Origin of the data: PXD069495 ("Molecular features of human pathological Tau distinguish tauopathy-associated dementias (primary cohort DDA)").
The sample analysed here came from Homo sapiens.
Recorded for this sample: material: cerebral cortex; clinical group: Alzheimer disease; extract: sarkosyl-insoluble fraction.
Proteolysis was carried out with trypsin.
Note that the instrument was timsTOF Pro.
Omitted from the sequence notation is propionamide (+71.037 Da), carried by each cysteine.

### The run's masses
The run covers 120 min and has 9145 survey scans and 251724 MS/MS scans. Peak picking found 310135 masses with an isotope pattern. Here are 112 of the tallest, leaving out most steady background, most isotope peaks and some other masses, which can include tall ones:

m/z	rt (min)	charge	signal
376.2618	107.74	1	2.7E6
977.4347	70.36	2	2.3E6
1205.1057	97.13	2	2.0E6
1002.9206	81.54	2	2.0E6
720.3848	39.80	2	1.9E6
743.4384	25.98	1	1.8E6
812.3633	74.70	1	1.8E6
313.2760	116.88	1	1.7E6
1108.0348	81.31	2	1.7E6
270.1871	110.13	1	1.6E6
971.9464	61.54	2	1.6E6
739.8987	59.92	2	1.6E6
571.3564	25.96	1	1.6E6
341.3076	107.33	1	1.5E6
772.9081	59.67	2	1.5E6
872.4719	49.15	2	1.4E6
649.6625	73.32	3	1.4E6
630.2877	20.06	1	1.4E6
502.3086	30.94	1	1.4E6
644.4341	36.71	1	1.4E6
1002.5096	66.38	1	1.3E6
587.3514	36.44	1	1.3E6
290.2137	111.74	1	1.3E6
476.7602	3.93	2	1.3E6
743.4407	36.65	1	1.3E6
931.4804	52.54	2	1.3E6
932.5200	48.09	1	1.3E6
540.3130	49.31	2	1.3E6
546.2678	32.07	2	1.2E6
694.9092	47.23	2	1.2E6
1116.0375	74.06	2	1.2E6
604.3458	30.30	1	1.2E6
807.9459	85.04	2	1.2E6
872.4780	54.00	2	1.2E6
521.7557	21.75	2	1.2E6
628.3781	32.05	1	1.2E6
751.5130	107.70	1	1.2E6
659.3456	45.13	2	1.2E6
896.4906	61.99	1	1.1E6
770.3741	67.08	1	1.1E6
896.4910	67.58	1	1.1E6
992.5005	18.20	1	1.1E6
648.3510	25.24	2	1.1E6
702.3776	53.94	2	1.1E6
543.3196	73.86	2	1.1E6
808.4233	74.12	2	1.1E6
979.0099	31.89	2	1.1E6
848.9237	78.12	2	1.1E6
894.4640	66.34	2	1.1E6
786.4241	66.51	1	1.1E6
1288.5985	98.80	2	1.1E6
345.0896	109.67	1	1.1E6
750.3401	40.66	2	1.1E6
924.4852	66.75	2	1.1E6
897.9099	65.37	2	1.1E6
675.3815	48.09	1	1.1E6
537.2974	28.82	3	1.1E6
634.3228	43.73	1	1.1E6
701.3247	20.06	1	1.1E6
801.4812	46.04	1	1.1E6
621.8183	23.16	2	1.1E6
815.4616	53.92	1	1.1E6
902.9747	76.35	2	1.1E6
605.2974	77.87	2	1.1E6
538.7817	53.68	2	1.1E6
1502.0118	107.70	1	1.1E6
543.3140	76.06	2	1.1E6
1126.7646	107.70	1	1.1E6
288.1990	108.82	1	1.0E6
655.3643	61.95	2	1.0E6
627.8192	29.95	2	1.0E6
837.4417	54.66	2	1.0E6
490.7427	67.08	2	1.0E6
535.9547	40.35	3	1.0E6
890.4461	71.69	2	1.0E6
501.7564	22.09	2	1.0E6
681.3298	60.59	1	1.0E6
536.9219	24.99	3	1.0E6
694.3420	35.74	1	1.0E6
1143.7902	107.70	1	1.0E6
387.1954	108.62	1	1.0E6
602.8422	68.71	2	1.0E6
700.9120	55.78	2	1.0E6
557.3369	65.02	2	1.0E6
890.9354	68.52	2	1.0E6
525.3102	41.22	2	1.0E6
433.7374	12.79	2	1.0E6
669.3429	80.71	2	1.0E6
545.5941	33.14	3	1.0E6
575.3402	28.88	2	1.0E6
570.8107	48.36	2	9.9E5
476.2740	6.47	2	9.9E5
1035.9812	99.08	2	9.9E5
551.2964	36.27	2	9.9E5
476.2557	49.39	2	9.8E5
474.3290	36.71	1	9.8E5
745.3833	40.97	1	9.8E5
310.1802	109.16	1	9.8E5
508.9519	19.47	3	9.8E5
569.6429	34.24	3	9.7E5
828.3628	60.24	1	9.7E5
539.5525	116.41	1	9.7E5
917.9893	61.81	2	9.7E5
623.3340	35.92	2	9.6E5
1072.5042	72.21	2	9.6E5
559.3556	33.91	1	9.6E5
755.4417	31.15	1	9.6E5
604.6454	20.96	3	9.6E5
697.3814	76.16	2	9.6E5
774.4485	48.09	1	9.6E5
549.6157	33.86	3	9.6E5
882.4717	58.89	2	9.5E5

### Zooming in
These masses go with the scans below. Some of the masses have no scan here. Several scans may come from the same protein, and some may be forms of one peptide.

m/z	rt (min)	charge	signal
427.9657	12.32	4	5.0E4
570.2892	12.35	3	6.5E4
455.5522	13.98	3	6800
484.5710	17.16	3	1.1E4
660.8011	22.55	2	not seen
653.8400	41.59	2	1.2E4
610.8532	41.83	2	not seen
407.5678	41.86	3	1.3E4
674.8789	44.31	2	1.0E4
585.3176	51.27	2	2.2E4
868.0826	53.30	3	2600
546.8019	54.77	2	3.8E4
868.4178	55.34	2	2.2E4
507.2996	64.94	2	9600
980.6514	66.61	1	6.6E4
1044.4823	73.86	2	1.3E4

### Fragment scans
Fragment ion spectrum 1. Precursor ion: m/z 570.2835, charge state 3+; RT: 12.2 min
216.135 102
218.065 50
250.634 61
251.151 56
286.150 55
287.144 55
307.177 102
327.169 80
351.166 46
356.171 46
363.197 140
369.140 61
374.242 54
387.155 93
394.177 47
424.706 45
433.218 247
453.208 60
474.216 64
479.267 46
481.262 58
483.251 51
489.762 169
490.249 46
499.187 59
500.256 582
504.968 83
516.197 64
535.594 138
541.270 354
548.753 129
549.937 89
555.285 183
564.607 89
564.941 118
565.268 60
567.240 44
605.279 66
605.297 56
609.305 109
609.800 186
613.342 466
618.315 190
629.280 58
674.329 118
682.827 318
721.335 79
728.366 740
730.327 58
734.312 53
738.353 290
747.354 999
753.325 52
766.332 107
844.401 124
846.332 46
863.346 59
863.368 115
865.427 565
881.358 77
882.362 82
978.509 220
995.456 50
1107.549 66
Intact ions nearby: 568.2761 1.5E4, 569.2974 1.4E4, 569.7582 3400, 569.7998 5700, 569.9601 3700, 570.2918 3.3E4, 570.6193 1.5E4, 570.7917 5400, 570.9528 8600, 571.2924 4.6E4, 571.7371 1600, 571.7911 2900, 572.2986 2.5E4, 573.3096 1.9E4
Potential peptides: {"SKEEQELHDIHSTR": "very high"}
Source protein: Neuronal membrane glycoprotein M6-a (GPM6A, P51674)
Ions assigned: [(363.197, "y(3) +STR"), (500.256, "y(4) +H"), (250.634, "y(4)++"), (613.342, "y(5) +I"), (307.177, "y(5)++"), (728.366, "y(6) +D"), (865.427, "y(7) +H"), (433.218, "y(7)++"), (978.509, "y(8) +L"), (489.762, "y(8)++"), (1107.549, "y(9) +E"), (618.315, "y(10)++ +Q"), (682.827, "y(11)++ +E"), (747.354, "y(12)++ +E"), (541.270, "y(13)+++ +K"), (216.135, "b(2) +SK"), (474.216, "b(4) +EE"), (844.401, "b(7) +QEL"), (548.753, "b(9)++ +HD"), (605.297, "b(10)++ +I"), (356.171, "y(6)-NH3++"), (424.706, "y(7)-NH3++"), (609.305, "y(10)-H2O++"), (609.800, "y(10)-NH3++"), (674.329, "y(11)-NH3++"), (738.353, "y(12)-H2O++"), (327.169, "b(3)-H2O"), (564.607, "precursor-NH3+++"), (251.151, "internal LH"), (453.208, "internal DIHS"), (516.197, "internal EEQE"), (564.941, "precursor-NH3+++ 13C")]

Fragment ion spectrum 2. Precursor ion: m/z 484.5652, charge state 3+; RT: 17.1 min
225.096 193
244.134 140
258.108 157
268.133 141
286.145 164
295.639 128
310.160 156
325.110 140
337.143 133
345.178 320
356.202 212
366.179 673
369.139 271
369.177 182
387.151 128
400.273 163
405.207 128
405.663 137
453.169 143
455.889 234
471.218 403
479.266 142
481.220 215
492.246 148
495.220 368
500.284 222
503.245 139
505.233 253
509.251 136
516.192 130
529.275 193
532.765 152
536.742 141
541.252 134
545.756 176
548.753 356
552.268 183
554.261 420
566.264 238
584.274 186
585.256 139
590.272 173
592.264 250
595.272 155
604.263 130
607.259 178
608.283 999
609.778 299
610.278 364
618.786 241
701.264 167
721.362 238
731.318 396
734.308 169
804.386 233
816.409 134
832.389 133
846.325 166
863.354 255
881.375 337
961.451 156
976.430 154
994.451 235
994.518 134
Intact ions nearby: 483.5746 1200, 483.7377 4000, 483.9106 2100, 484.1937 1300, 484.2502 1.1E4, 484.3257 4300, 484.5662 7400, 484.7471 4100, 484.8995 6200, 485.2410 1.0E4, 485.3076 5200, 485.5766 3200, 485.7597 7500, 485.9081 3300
Against scan 1, the neutral mass is about 257.15 Da lighter. Shared peaks include that scan's b(9)++. Shifted by that mass, divided by the ion's charge: scan 1's y(6) to 471.218 (y(4) here), y(7) to 608.283 (y(5) here), y(8) to 721.362 (y(6) here), y(11)++ to 554.261 (y(9)++ here), y(12)++ to 618.786 (y(10)++ here).
Potential peptides: {"SKEEQELHDIHS": "very high"}
Source protein: Neuronal membrane glycoprotein M6-a (GPM6A, P51674)
Ions assigned: [(356.202, "y(3) +IHS"), (471.218, "y(4) +D"), (608.283, "y(5) +H"), (721.362, "y(6) +L"), (554.261, "y(9)++ +EQE"), (618.786, "y(10)++ +E"), (345.178, "b(3) +SKE"), (731.318, "b(6) +EQE"), (548.753, "b(9)++ +LHD"), (225.096, "y(2)-H2O"), (590.272, "y(5)-H2O"), (295.639, "y(5)-H2O++"), (832.389, "y(7)-H2O"), (961.451, "y(8)-NH3"), (481.220, "y(8)-NH3++"), (545.756, "y(9)-NH3++"), (609.778, "y(10)-H2O++"), (610.278, "y(10)-NH3++"), (584.274, "b(5)-H2O"), (585.256, "b(5)-NH3"), (366.179, "internal LHD"), (387.151, "internal EEQ"), (479.266, "internal LHDI"), (495.220, "internal ELHD")]

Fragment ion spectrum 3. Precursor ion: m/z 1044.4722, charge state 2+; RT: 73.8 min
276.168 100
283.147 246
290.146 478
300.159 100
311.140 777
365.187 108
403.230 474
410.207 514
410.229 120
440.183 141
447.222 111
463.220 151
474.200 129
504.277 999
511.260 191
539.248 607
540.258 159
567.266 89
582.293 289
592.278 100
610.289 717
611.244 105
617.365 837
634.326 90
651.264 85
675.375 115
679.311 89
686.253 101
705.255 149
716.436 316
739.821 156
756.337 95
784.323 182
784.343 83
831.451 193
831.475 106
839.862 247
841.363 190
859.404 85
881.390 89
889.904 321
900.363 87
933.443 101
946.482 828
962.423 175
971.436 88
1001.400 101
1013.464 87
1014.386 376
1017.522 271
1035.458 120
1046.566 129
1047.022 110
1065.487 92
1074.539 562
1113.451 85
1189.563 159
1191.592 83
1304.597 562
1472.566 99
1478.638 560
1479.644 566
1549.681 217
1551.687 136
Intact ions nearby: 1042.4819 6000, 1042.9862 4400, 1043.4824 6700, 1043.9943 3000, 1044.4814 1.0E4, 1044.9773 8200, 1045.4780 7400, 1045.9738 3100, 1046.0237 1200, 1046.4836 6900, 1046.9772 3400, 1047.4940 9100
Potential peptides: {"FYVEACDDGADDVLTIDR": "very high"}
Source protein: Phosphatidylinositol-3-phosphatase SAC1 (SACM1L, Q9NTJ5)
Ions assigned: [(290.146, "y(2) +DR"), (403.230, "y(3) +I"), (504.277, "y(4) +T"), (617.365, "y(5) +L"), (716.436, "y(6) +V"), (831.451, "y(7) +D"), (946.482, "y(8) +D"), (1017.522, "y(9) +A"), (1074.539, "y(10) +G"), (1189.563, "y(11) +D"), (1304.597, "y(12) +D"), (1478.638, "y(13) +C"), (739.821, "y(13)++"), (1549.681, "y(14) +A"), (839.862, "y(15)++ +E"), (311.140, "b(2) +FY"), (410.207, "b(3) +V"), (539.248, "b(4) +E"), (610.289, "b(5) +A"), (784.343, "b(6) +C"), (1014.386, "b(8) +DD"), (962.423, "y(17)-NH3++"), (592.278, "b(5)-H2O"), (283.147, "a(2)"), (582.293, "a(5)"), (756.337, "a(6)"), (1035.458, "precursor-H2O++"), (463.220, "internal YVEA"), (474.200, "internal VEAC"), (1479.644, "y(13) 13C")]

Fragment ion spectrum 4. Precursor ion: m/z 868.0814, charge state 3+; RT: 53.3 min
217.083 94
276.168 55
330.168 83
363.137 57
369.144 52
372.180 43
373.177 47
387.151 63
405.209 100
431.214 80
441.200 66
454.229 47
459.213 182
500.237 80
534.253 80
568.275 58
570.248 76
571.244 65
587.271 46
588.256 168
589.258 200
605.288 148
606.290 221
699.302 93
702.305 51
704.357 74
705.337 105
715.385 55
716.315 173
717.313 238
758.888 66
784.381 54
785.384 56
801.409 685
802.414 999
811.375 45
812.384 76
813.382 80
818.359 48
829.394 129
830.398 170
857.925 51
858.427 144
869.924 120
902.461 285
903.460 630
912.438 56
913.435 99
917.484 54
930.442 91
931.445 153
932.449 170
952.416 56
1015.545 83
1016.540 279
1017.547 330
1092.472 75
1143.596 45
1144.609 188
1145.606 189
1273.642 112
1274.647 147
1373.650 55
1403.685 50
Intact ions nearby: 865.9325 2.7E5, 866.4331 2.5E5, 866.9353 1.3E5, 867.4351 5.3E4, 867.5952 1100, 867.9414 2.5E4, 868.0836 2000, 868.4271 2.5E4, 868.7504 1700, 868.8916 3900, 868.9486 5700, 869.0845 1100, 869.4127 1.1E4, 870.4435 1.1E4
Potential peptides: {"GIDSEGHAANFVETEQIVHYNGSK": "high"}
Source protein: Phosphatidylinositol-3-phosphatase SAC1 (SACM1L, Q9NTJ5)
Ions assigned: [(405.209, "y(4)"), (568.275, "y(5) +Y"), (705.337, "y(6) +H"), (917.484, "y(8) +IV"), (811.375, "y(22)+++"), (373.177, "b(4)"), (952.416, "b(10)")]

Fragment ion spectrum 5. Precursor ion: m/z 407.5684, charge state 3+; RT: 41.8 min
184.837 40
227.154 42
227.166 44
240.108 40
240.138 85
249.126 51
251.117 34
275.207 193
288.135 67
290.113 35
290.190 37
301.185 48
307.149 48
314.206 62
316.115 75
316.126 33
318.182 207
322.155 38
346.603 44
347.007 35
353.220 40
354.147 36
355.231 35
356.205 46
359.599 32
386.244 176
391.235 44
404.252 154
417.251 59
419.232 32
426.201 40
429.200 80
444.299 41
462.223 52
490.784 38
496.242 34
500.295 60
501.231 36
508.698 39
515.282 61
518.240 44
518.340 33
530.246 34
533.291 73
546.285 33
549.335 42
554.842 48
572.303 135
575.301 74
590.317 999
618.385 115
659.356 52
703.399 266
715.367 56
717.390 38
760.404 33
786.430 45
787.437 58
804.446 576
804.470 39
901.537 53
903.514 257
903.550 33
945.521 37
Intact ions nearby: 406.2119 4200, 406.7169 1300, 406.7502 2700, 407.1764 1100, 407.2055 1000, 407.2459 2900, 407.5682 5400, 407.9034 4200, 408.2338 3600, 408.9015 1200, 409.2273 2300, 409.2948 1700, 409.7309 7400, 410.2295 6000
Potential peptides: {"FGIVTIGEEKK": "very high"}
Source protein: Neuronal membrane glycoprotein M6-a (GPM6A, P51674)
Ions assigned: [(275.207, "y(2) +KK"), (404.252, "y(3) +E"), (533.291, "y(4) +E"), (590.317, "y(5) +G"), (703.399, "y(6) +I"), (804.446, "y(7) +T"), (903.514, "y(8) +V"), (318.182, "b(3) +FGI"), (417.251, "b(4) +V"), (386.244, "y(3)-H2O"), (515.282, "y(4)-H2O"), (572.303, "y(5)-H2O"), (786.430, "y(7)-H2O"), (500.295, "b(5)-H2O"), (290.190, "a(3)"), (314.206, "internal IVT"), (316.115, "internal GEE"), (429.200, "internal IGEE")]

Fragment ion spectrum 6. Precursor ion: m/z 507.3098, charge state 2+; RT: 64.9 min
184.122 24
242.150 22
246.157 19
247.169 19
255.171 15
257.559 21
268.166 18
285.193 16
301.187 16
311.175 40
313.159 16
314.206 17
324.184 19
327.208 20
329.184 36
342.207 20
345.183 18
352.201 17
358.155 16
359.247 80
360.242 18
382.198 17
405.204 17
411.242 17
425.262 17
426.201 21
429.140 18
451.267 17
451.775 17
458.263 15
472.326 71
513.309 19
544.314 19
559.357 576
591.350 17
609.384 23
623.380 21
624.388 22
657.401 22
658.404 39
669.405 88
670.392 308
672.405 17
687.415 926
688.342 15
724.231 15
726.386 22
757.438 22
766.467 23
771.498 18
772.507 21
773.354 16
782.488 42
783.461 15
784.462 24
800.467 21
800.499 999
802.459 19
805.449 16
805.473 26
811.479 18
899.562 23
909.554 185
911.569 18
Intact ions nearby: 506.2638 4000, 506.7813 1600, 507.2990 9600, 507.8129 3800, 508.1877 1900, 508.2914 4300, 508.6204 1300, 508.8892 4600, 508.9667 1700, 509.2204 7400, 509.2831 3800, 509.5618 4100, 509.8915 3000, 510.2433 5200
Potential peptides: {"NVIQSLLAR": "very high"}
Source protein: Phosphatidylinositol-3-phosphatase SAC1 (SACM1L, Q9NTJ5)
Ions assigned: [(246.157, "y(2) +AR"), (359.247, "y(3) +L"), (472.326, "y(4) +L"), (559.357, "y(5) +S"), (687.415, "y(6) +Q"), (800.499, "y(7) +I"), (899.562, "y(8) +V"), (327.208, "b(3) +NVI"), (669.405, "y(6)-H2O"), (670.392, "y(6)-NH3"), (782.488, "y(7)-H2O"), (783.461, "y(7)-NH3"), (242.150, "internal IQ"), (311.175, "internal IQS-H2O"), (314.206, "internal SLL"), (329.184, "internal IQS")]

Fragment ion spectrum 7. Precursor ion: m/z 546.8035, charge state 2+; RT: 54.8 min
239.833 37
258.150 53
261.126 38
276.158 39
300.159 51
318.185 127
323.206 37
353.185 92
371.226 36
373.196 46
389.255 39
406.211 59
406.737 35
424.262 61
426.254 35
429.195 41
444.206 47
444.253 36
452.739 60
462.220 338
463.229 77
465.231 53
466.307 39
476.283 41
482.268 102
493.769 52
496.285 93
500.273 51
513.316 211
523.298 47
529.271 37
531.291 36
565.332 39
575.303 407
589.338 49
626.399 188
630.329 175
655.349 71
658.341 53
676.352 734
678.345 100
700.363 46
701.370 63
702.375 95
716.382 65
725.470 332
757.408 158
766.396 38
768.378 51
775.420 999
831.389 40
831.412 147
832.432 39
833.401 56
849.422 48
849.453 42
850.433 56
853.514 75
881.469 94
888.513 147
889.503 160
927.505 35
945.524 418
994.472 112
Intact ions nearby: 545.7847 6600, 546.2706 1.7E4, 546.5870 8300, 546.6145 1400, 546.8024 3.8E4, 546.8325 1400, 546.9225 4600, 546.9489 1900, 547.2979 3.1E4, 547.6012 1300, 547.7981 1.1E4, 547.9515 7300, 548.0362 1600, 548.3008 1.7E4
Against scan 5, this peptide measures about 128.09 Da lighter. Recurring here: scan 5's b(3). Shifted by that mass: scan 5's y(3) to 276.158 (y(2) here), y(5) to 462.220 (y(4) here), y(6) to 575.303 (y(5) here), y(7) to 676.352 (y(6) here), y(8) to 775.420 (y(7) here).
Potential peptides: {"FGIVTIGEEK": "very high"}
Source protein: Neuronal membrane glycoprotein M6-a (GPM6A, P51674)
Ions assigned: [(276.158, "y(2) +EK"), (462.220, "y(4) +GE"), (575.303, "y(5) +I"), (676.352, "y(6) +T"), (775.420, "y(7) +V"), (888.513, "y(8) +I"), (945.524, "y(9) +G"), (318.185, "b(3) +FGI"), (258.150, "y(2)-H2O"), (444.206, "y(4)-H2O"), (658.341, "y(6)-H2O"), (757.408, "y(7)-H2O"), (927.505, "y(9)-H2O"), (429.195, "internal IGEE")]

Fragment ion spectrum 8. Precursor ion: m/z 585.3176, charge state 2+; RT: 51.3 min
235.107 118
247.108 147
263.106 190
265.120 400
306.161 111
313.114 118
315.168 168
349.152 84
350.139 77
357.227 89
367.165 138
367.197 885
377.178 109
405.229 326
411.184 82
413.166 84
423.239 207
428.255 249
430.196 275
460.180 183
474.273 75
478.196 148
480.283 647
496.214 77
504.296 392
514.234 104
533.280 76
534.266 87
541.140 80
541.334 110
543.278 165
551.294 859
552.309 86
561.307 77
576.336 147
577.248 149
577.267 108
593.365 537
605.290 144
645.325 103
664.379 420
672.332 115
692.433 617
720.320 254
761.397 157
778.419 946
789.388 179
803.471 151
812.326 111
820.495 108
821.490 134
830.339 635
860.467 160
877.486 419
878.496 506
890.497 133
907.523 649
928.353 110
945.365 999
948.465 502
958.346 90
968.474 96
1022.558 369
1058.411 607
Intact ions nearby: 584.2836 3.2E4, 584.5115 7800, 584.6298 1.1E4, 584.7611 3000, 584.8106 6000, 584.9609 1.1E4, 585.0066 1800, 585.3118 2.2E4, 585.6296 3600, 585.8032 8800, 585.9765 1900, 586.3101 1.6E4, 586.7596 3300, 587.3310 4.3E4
Potential peptides: {"FDSQVIIYGK": "very high"}
Source protein: Phosphatidylinositol-3-phosphatase SAC1 (SACM1L, Q9NTJ5)
Ions assigned: [(367.197, "y(3) +YGK"), (480.283, "y(4) +I"), (593.365, "y(5) +I"), (692.433, "y(6) +V"), (820.495, "y(7) +Q"), (907.523, "y(8) +S"), (1022.558, "y(9) +D"), (263.106, "b(2) +FD"), (350.139, "b(3) +S"), (478.196, "b(4) +Q"), (577.267, "b(5) +V"), (576.336, "y(5)-NH3"), (803.471, "y(7)-NH3"), (890.497, "y(8)-NH3"), (460.180, "b(4)-H2O"), (672.332, "b(6)-H2O"), (948.465, "b(8)-H2O"), (235.107, "a(2)"), (315.168, "internal SQV"), (430.196, "internal DSQV")]

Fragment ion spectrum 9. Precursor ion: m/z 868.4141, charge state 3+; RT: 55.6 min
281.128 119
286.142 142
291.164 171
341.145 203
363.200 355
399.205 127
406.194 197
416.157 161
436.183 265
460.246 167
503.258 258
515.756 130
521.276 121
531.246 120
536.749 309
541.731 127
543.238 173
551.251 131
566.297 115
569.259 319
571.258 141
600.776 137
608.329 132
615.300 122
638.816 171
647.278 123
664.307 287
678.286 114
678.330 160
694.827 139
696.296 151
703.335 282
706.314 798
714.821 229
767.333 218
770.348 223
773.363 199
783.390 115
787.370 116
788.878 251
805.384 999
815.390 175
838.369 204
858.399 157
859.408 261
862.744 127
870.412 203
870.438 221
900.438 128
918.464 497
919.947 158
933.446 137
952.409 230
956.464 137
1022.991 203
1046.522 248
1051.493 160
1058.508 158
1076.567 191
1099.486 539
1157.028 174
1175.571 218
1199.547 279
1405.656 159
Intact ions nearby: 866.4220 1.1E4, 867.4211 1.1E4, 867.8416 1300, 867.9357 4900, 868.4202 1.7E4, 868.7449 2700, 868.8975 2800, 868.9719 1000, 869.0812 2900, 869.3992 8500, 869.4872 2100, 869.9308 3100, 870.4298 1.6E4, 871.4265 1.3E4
Against scan 4, this peptide measures about 1.00 Da heavier. Shared peaks include scan 4's b(10). Shifted by that mass: scan 4's y(5) to 569.259, y(8) to 918.464.
Potential peptides: {"GIDSEGHAANFVETEQIVHYN[+0.9840]GSK": "very high"}
Source protein: Phosphatidylinositol-3-phosphatase SAC1 (SACM1L, Q9NTJ5)
Ions assigned: [(291.164, "y(3) +GSK"), (406.194, "y(4) +N[+0.9840]"), (569.259, "y(5) +Y"), (706.314, "y(6) +H"), (805.384, "y(7) +V"), (918.464, "y(8) +I"), (1046.522, "y(9) +Q"), (1175.571, "y(10) +E"), (638.816, "y(11)++ +T"), (1405.656, "y(12) +E"), (703.335, "y(12)++"), (1022.991, "y(18)++"), (1051.493, "y(19)++ +G"), (773.363, "y(21)+++ +SE"), (286.142, "b(3) +GID"), (696.296, "b(7)"), (767.333, "b(8) +A"), (838.369, "b(9) +A"), (952.409, "b(10) +N"), (1099.486, "b(11) +F"), (664.307, "b(13)++ +VE"), (714.821, "b(14)++ +T"), (1157.028, "b(21)++"), (551.251, "y(5)-H2O"), (787.370, "y(7)-H2O"), (694.827, "y(12)-NH3++"), (678.286, "b(7)-H2O"), (541.731, "b(11)-NH3++"), (770.348, "b(15)-H2O++"), (862.744, "precursor-NH3+++"), (416.157, "internal HYN[+0.9840]")]

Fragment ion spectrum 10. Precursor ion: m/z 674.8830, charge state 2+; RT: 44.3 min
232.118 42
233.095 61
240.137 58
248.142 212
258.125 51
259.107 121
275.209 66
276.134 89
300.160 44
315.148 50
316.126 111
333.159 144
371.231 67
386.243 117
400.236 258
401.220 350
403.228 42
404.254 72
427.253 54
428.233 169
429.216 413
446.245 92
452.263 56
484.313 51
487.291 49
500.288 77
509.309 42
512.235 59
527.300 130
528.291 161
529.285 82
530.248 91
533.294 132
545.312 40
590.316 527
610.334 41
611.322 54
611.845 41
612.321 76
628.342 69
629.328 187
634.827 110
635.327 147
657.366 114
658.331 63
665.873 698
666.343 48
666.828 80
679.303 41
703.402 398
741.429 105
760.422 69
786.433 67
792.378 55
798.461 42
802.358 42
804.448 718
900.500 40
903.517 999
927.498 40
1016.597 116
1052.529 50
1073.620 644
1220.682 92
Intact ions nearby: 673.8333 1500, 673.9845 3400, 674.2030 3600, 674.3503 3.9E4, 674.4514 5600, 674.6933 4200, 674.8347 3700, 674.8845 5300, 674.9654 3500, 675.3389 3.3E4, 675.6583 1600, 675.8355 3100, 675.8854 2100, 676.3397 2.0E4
Against scan 5, this peptide measures about 128.07 Da heavier. The peaks in common include scan 5's y(2), y(3), y(4), y(5), y(6), y(7) and y(8). Shifted by that mass: scan 5's b(3) to 446.245 (b(4) here), b(4) to 545.312 (b(5) here).
Potential peptides: {"QFGIVTIGEEKK": "very high"}
Source protein: Neuronal membrane glycoprotein M6-a (GPM6A, P51674)
Ions assigned: [(275.209, "y(2) +KK"), (404.254, "y(3) +E"), (533.294, "y(4) +E"), (590.316, "y(5) +G"), (703.402, "y(6) +I"), (804.448, "y(7) +T"), (903.517, "y(8) +V"), (452.263, "y(8)++"), (1016.597, "y(9) +I"), (1073.620, "y(10) +G"), (1220.682, "y(11) +F"), (276.134, "b(2) +QF"), (333.159, "b(3) +G"), (446.245, "b(4) +I"), (545.312, "b(5) +V"), (386.243, "y(3)-H2O"), (786.433, "y(7)-H2O"), (500.288, "y(9)-NH3++"), (258.125, "b(2)-H2O"), (259.107, "b(2)-NH3"), (315.148, "b(3)-H2O"), (316.126, "b(3)-NH3"), (428.233, "b(4)-H2O"), (429.216, "b(4)-NH3"), (527.300, "b(5)-H2O"), (528.291, "b(5)-NH3"), (628.342, "b(6)-H2O"), (629.328, "b(6)-NH3"), (741.429, "b(7)-H2O"), (798.461, "b(8)-H2O"), (927.498, "b(9)-H2O"), (248.142, "a(2)"), (665.873, "precursor-H2O++"), (371.231, "internal GIVT")]

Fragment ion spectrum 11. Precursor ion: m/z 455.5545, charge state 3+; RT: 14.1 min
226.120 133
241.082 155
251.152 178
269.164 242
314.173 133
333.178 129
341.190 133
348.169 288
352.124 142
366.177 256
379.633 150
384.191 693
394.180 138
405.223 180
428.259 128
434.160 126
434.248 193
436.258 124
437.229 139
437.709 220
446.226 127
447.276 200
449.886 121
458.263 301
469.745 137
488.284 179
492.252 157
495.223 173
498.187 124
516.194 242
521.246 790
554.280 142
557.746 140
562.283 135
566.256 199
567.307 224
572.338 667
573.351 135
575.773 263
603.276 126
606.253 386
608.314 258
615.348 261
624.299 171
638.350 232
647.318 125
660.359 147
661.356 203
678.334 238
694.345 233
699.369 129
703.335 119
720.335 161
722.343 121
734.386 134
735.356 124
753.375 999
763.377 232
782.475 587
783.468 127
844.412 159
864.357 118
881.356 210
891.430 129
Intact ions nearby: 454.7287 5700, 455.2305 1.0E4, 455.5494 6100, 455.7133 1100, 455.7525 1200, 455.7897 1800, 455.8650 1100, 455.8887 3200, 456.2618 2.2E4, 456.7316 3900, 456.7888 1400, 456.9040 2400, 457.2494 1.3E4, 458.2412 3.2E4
Against scan 2, this peptide measures about 87.03 Da lighter. Shifted by that mass: that scan's y(3) to 269.164 (y(2) here), y(4) to 384.191 (y(3) here), y(5) to 521.246 (y(4) here).
Potential peptides: {"SKEEQELHDIH": "high"}
Source protein: Neuronal membrane glycoprotein M6-a (GPM6A, P51674)
Ions assigned: [(269.164, "y(2) +IH"), (384.191, "y(3) +D"), (521.246, "y(4) +H"), (763.377, "y(6) +EL"), (891.430, "y(7) +Q"), (446.226, "y(7)++"), (844.412, "b(7)"), (251.152, "y(2)-H2O"), (366.177, "y(3)-H2O"), (437.709, "y(7)-NH3++"), (566.256, "y(9)-H2O++"), (449.886, "precursor-NH3+++"), (495.223, "internal ELHD"), (516.194, "internal EEQE")]

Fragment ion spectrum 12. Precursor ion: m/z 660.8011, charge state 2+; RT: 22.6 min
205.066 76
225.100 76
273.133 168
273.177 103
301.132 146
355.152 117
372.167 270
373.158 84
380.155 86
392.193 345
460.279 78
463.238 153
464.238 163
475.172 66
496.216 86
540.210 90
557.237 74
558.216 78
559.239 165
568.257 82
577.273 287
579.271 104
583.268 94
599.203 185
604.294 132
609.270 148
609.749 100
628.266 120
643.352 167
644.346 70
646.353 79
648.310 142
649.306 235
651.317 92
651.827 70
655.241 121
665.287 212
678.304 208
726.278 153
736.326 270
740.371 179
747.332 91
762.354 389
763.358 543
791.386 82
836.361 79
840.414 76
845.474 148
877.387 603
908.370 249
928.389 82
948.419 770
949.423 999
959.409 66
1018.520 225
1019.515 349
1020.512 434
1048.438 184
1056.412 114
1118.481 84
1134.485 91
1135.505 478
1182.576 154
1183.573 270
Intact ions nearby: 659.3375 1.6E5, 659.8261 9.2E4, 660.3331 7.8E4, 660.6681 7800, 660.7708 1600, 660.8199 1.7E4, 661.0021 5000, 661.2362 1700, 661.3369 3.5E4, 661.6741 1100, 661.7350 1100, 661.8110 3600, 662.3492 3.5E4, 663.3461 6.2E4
Potential peptides: {"NAWADNANACAK picked at isotope +1": "very high"}
Source protein: Phosphatidylinositol-3-phosphatase SAC1 (SACM1L, Q9NTJ5)
Ions assigned: [(392.193, "y(3) +CAK"), (463.238, "y(4) +A"), (577.273, "y(5) +N"), (648.310, "y(6) +A"), (762.354, "y(7) +N"), (877.387, "y(8) +D"), (948.419, "y(9) +A"), (1134.485, "y(10) +W"), (372.167, "b(3) +NAW"), (928.389, "b(9)"), (559.239, "y(10)-NH3++"), (540.210, "b(5)-H2O"), (655.241, "b(6)-NH3"), (726.278, "b(7)-NH3"), (763.358, "y(7) 13C"), (949.423, "y(9) 13C")]

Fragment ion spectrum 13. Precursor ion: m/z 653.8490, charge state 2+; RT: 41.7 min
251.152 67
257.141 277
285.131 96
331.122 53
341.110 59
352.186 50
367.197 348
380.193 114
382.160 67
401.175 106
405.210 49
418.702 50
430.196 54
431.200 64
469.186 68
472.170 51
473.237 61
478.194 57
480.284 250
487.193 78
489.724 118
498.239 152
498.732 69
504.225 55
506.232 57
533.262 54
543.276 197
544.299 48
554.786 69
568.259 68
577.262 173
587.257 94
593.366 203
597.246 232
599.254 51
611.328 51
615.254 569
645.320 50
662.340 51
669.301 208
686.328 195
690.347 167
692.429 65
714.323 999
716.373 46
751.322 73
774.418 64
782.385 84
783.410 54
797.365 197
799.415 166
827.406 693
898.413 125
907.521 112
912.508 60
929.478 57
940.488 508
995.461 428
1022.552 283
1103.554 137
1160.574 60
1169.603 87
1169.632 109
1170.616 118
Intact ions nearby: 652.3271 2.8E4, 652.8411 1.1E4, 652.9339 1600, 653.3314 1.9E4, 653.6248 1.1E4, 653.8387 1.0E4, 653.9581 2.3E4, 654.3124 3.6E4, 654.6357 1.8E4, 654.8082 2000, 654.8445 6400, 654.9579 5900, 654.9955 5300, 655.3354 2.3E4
Compared with scan 8, this peptide measures about 137.06 Da heavier. Recurring here: scan 8's y(3), y(4), y(5), y(6), y(8) and y(9). Moved by the same mass: that scan's b(3) to 487.193 (b(4) here), b(4) to 615.254 (b(5) here), b(5) to 714.323 (b(6) here).
Potential peptides: {"HFDSQVIIYGK": "very high"}
Source protein: Phosphatidylinositol-3-phosphatase SAC1 (SACM1L, Q9NTJ5)
Ions assigned: [(367.197, "y(3) +YGK"), (480.284, "y(4) +I"), (593.366, "y(5) +I"), (692.429, "y(6) +V"), (907.521, "y(8) +SQ"), (1022.552, "y(9) +D"), (1169.632, "y(10) +F"), (285.131, "b(2) +HF"), (487.193, "b(4) +DS"), (615.254, "b(5) +Q"), (714.323, "b(6) +V"), (827.406, "b(7) +I"), (940.488, "b(8) +I"), (1103.554, "b(9) +Y"), (1160.574, "b(10) +G"), (469.186, "b(4)-H2O"), (597.246, "b(5)-H2O"), (543.276, "b(9)-H2O++"), (257.141, "a(2)"), (587.257, "a(5)"), (686.328, "a(6)"), (799.415, "a(7)"), (645.320, "precursor-NH3++"), (331.122, "internal DSQ"), (430.196, "internal DSQV"), (478.194, "internal FDSQ")]

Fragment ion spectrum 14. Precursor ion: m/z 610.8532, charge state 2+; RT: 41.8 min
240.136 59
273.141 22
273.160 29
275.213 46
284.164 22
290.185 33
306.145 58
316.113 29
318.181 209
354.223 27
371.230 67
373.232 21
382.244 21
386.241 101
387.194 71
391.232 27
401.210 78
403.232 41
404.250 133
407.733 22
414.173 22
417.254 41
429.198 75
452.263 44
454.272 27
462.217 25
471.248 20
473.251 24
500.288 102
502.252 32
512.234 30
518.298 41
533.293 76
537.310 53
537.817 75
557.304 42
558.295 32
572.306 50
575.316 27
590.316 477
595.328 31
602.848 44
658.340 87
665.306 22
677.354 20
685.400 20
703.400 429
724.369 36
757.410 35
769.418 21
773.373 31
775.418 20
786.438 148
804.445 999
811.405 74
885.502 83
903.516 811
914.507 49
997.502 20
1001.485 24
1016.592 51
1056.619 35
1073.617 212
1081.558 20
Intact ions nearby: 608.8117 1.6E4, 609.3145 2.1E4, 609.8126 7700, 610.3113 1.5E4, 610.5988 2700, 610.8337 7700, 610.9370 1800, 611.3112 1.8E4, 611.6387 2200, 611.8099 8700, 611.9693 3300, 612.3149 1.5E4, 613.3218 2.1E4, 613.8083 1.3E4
The same neutral mass as scan 5, in a different charge state and at about the same time. Recurring here: scan 5's b(3), b(4), y(3), y(4), y(5), y(6), y(7) and y(8).
Potential peptides: {"FGIVTIGEEKK": "very high"}
Source protein: Neuronal membrane glycoprotein M6-a (GPM6A, P51674)
Ions assigned: [(404.250, "y(3) +EKK"), (533.293, "y(4) +E"), (590.316, "y(5) +G"), (703.400, "y(6) +I"), (804.445, "y(7) +T"), (903.516, "y(8) +V"), (452.263, "y(8)++"), (1016.592, "y(9) +I"), (1073.617, "y(10) +G"), (537.310, "y(10)++"), (318.181, "b(3) +FGI"), (417.254, "b(4) +V"), (518.298, "b(5) +T"), (386.241, "y(3)-H2O"), (572.306, "y(5)-H2O"), (786.438, "y(7)-H2O"), (885.502, "y(8)-H2O"), (500.288, "b(5)-H2O"), (290.185, "a(3)"), (316.113, "internal GEE"), (371.230, "internal GIVT"), (429.198, "internal IGEE")]

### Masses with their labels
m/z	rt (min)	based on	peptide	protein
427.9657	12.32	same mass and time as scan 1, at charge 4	SKEEQELHDIHSTR	GPM6A
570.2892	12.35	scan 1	SKEEQELHDIHSTR	GPM6A
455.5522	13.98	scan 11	SKEEQELHDIH	GPM6A
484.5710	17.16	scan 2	SKEEQELHDIHS	GPM6A
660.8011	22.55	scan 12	NAWADNANACAK picked at isotope +1	SACM1L
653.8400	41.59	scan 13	HFDSQVIIYGK	SACM1L
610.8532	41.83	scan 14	FGIVTIGEEKK	GPM6A
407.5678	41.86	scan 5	FGIVTIGEEKK	GPM6A
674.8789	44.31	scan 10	QFGIVTIGEEKK	GPM6A
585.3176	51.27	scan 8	FDSQVIIYGK	SACM1L
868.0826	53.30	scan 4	GIDSEGHAANFVETEQIVHYNGSK	SACM1L
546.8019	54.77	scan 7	FGIVTIGEEK	GPM6A
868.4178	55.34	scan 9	GIDSEGHAANFVETEQIVHYN[+0.9840]GSK	SACM1L
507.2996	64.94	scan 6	NVIQSLLAR	SACM1L
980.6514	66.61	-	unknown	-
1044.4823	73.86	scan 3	FYVEACDDGADDVLTIDR	SACM1L

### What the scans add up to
- Scans 1, 2, 5, 7, 10, 11 and 14: 6 peptides of Neuronal membrane glycoprotein M6-a (GPM6A, P51674). These scans cover residues 179-190 and 256-269 of its 278 residues.
- Scans 3, 4, 6, 8, 9, 12 and 13: 6 peptides of Phosphatidylinositol-3-phosphatase SAC1 (SACM1L, Q9NTJ5). These scans cover residues 18-35, 227-250, 291-301, 397-405 and 436-447 of its 587 residues.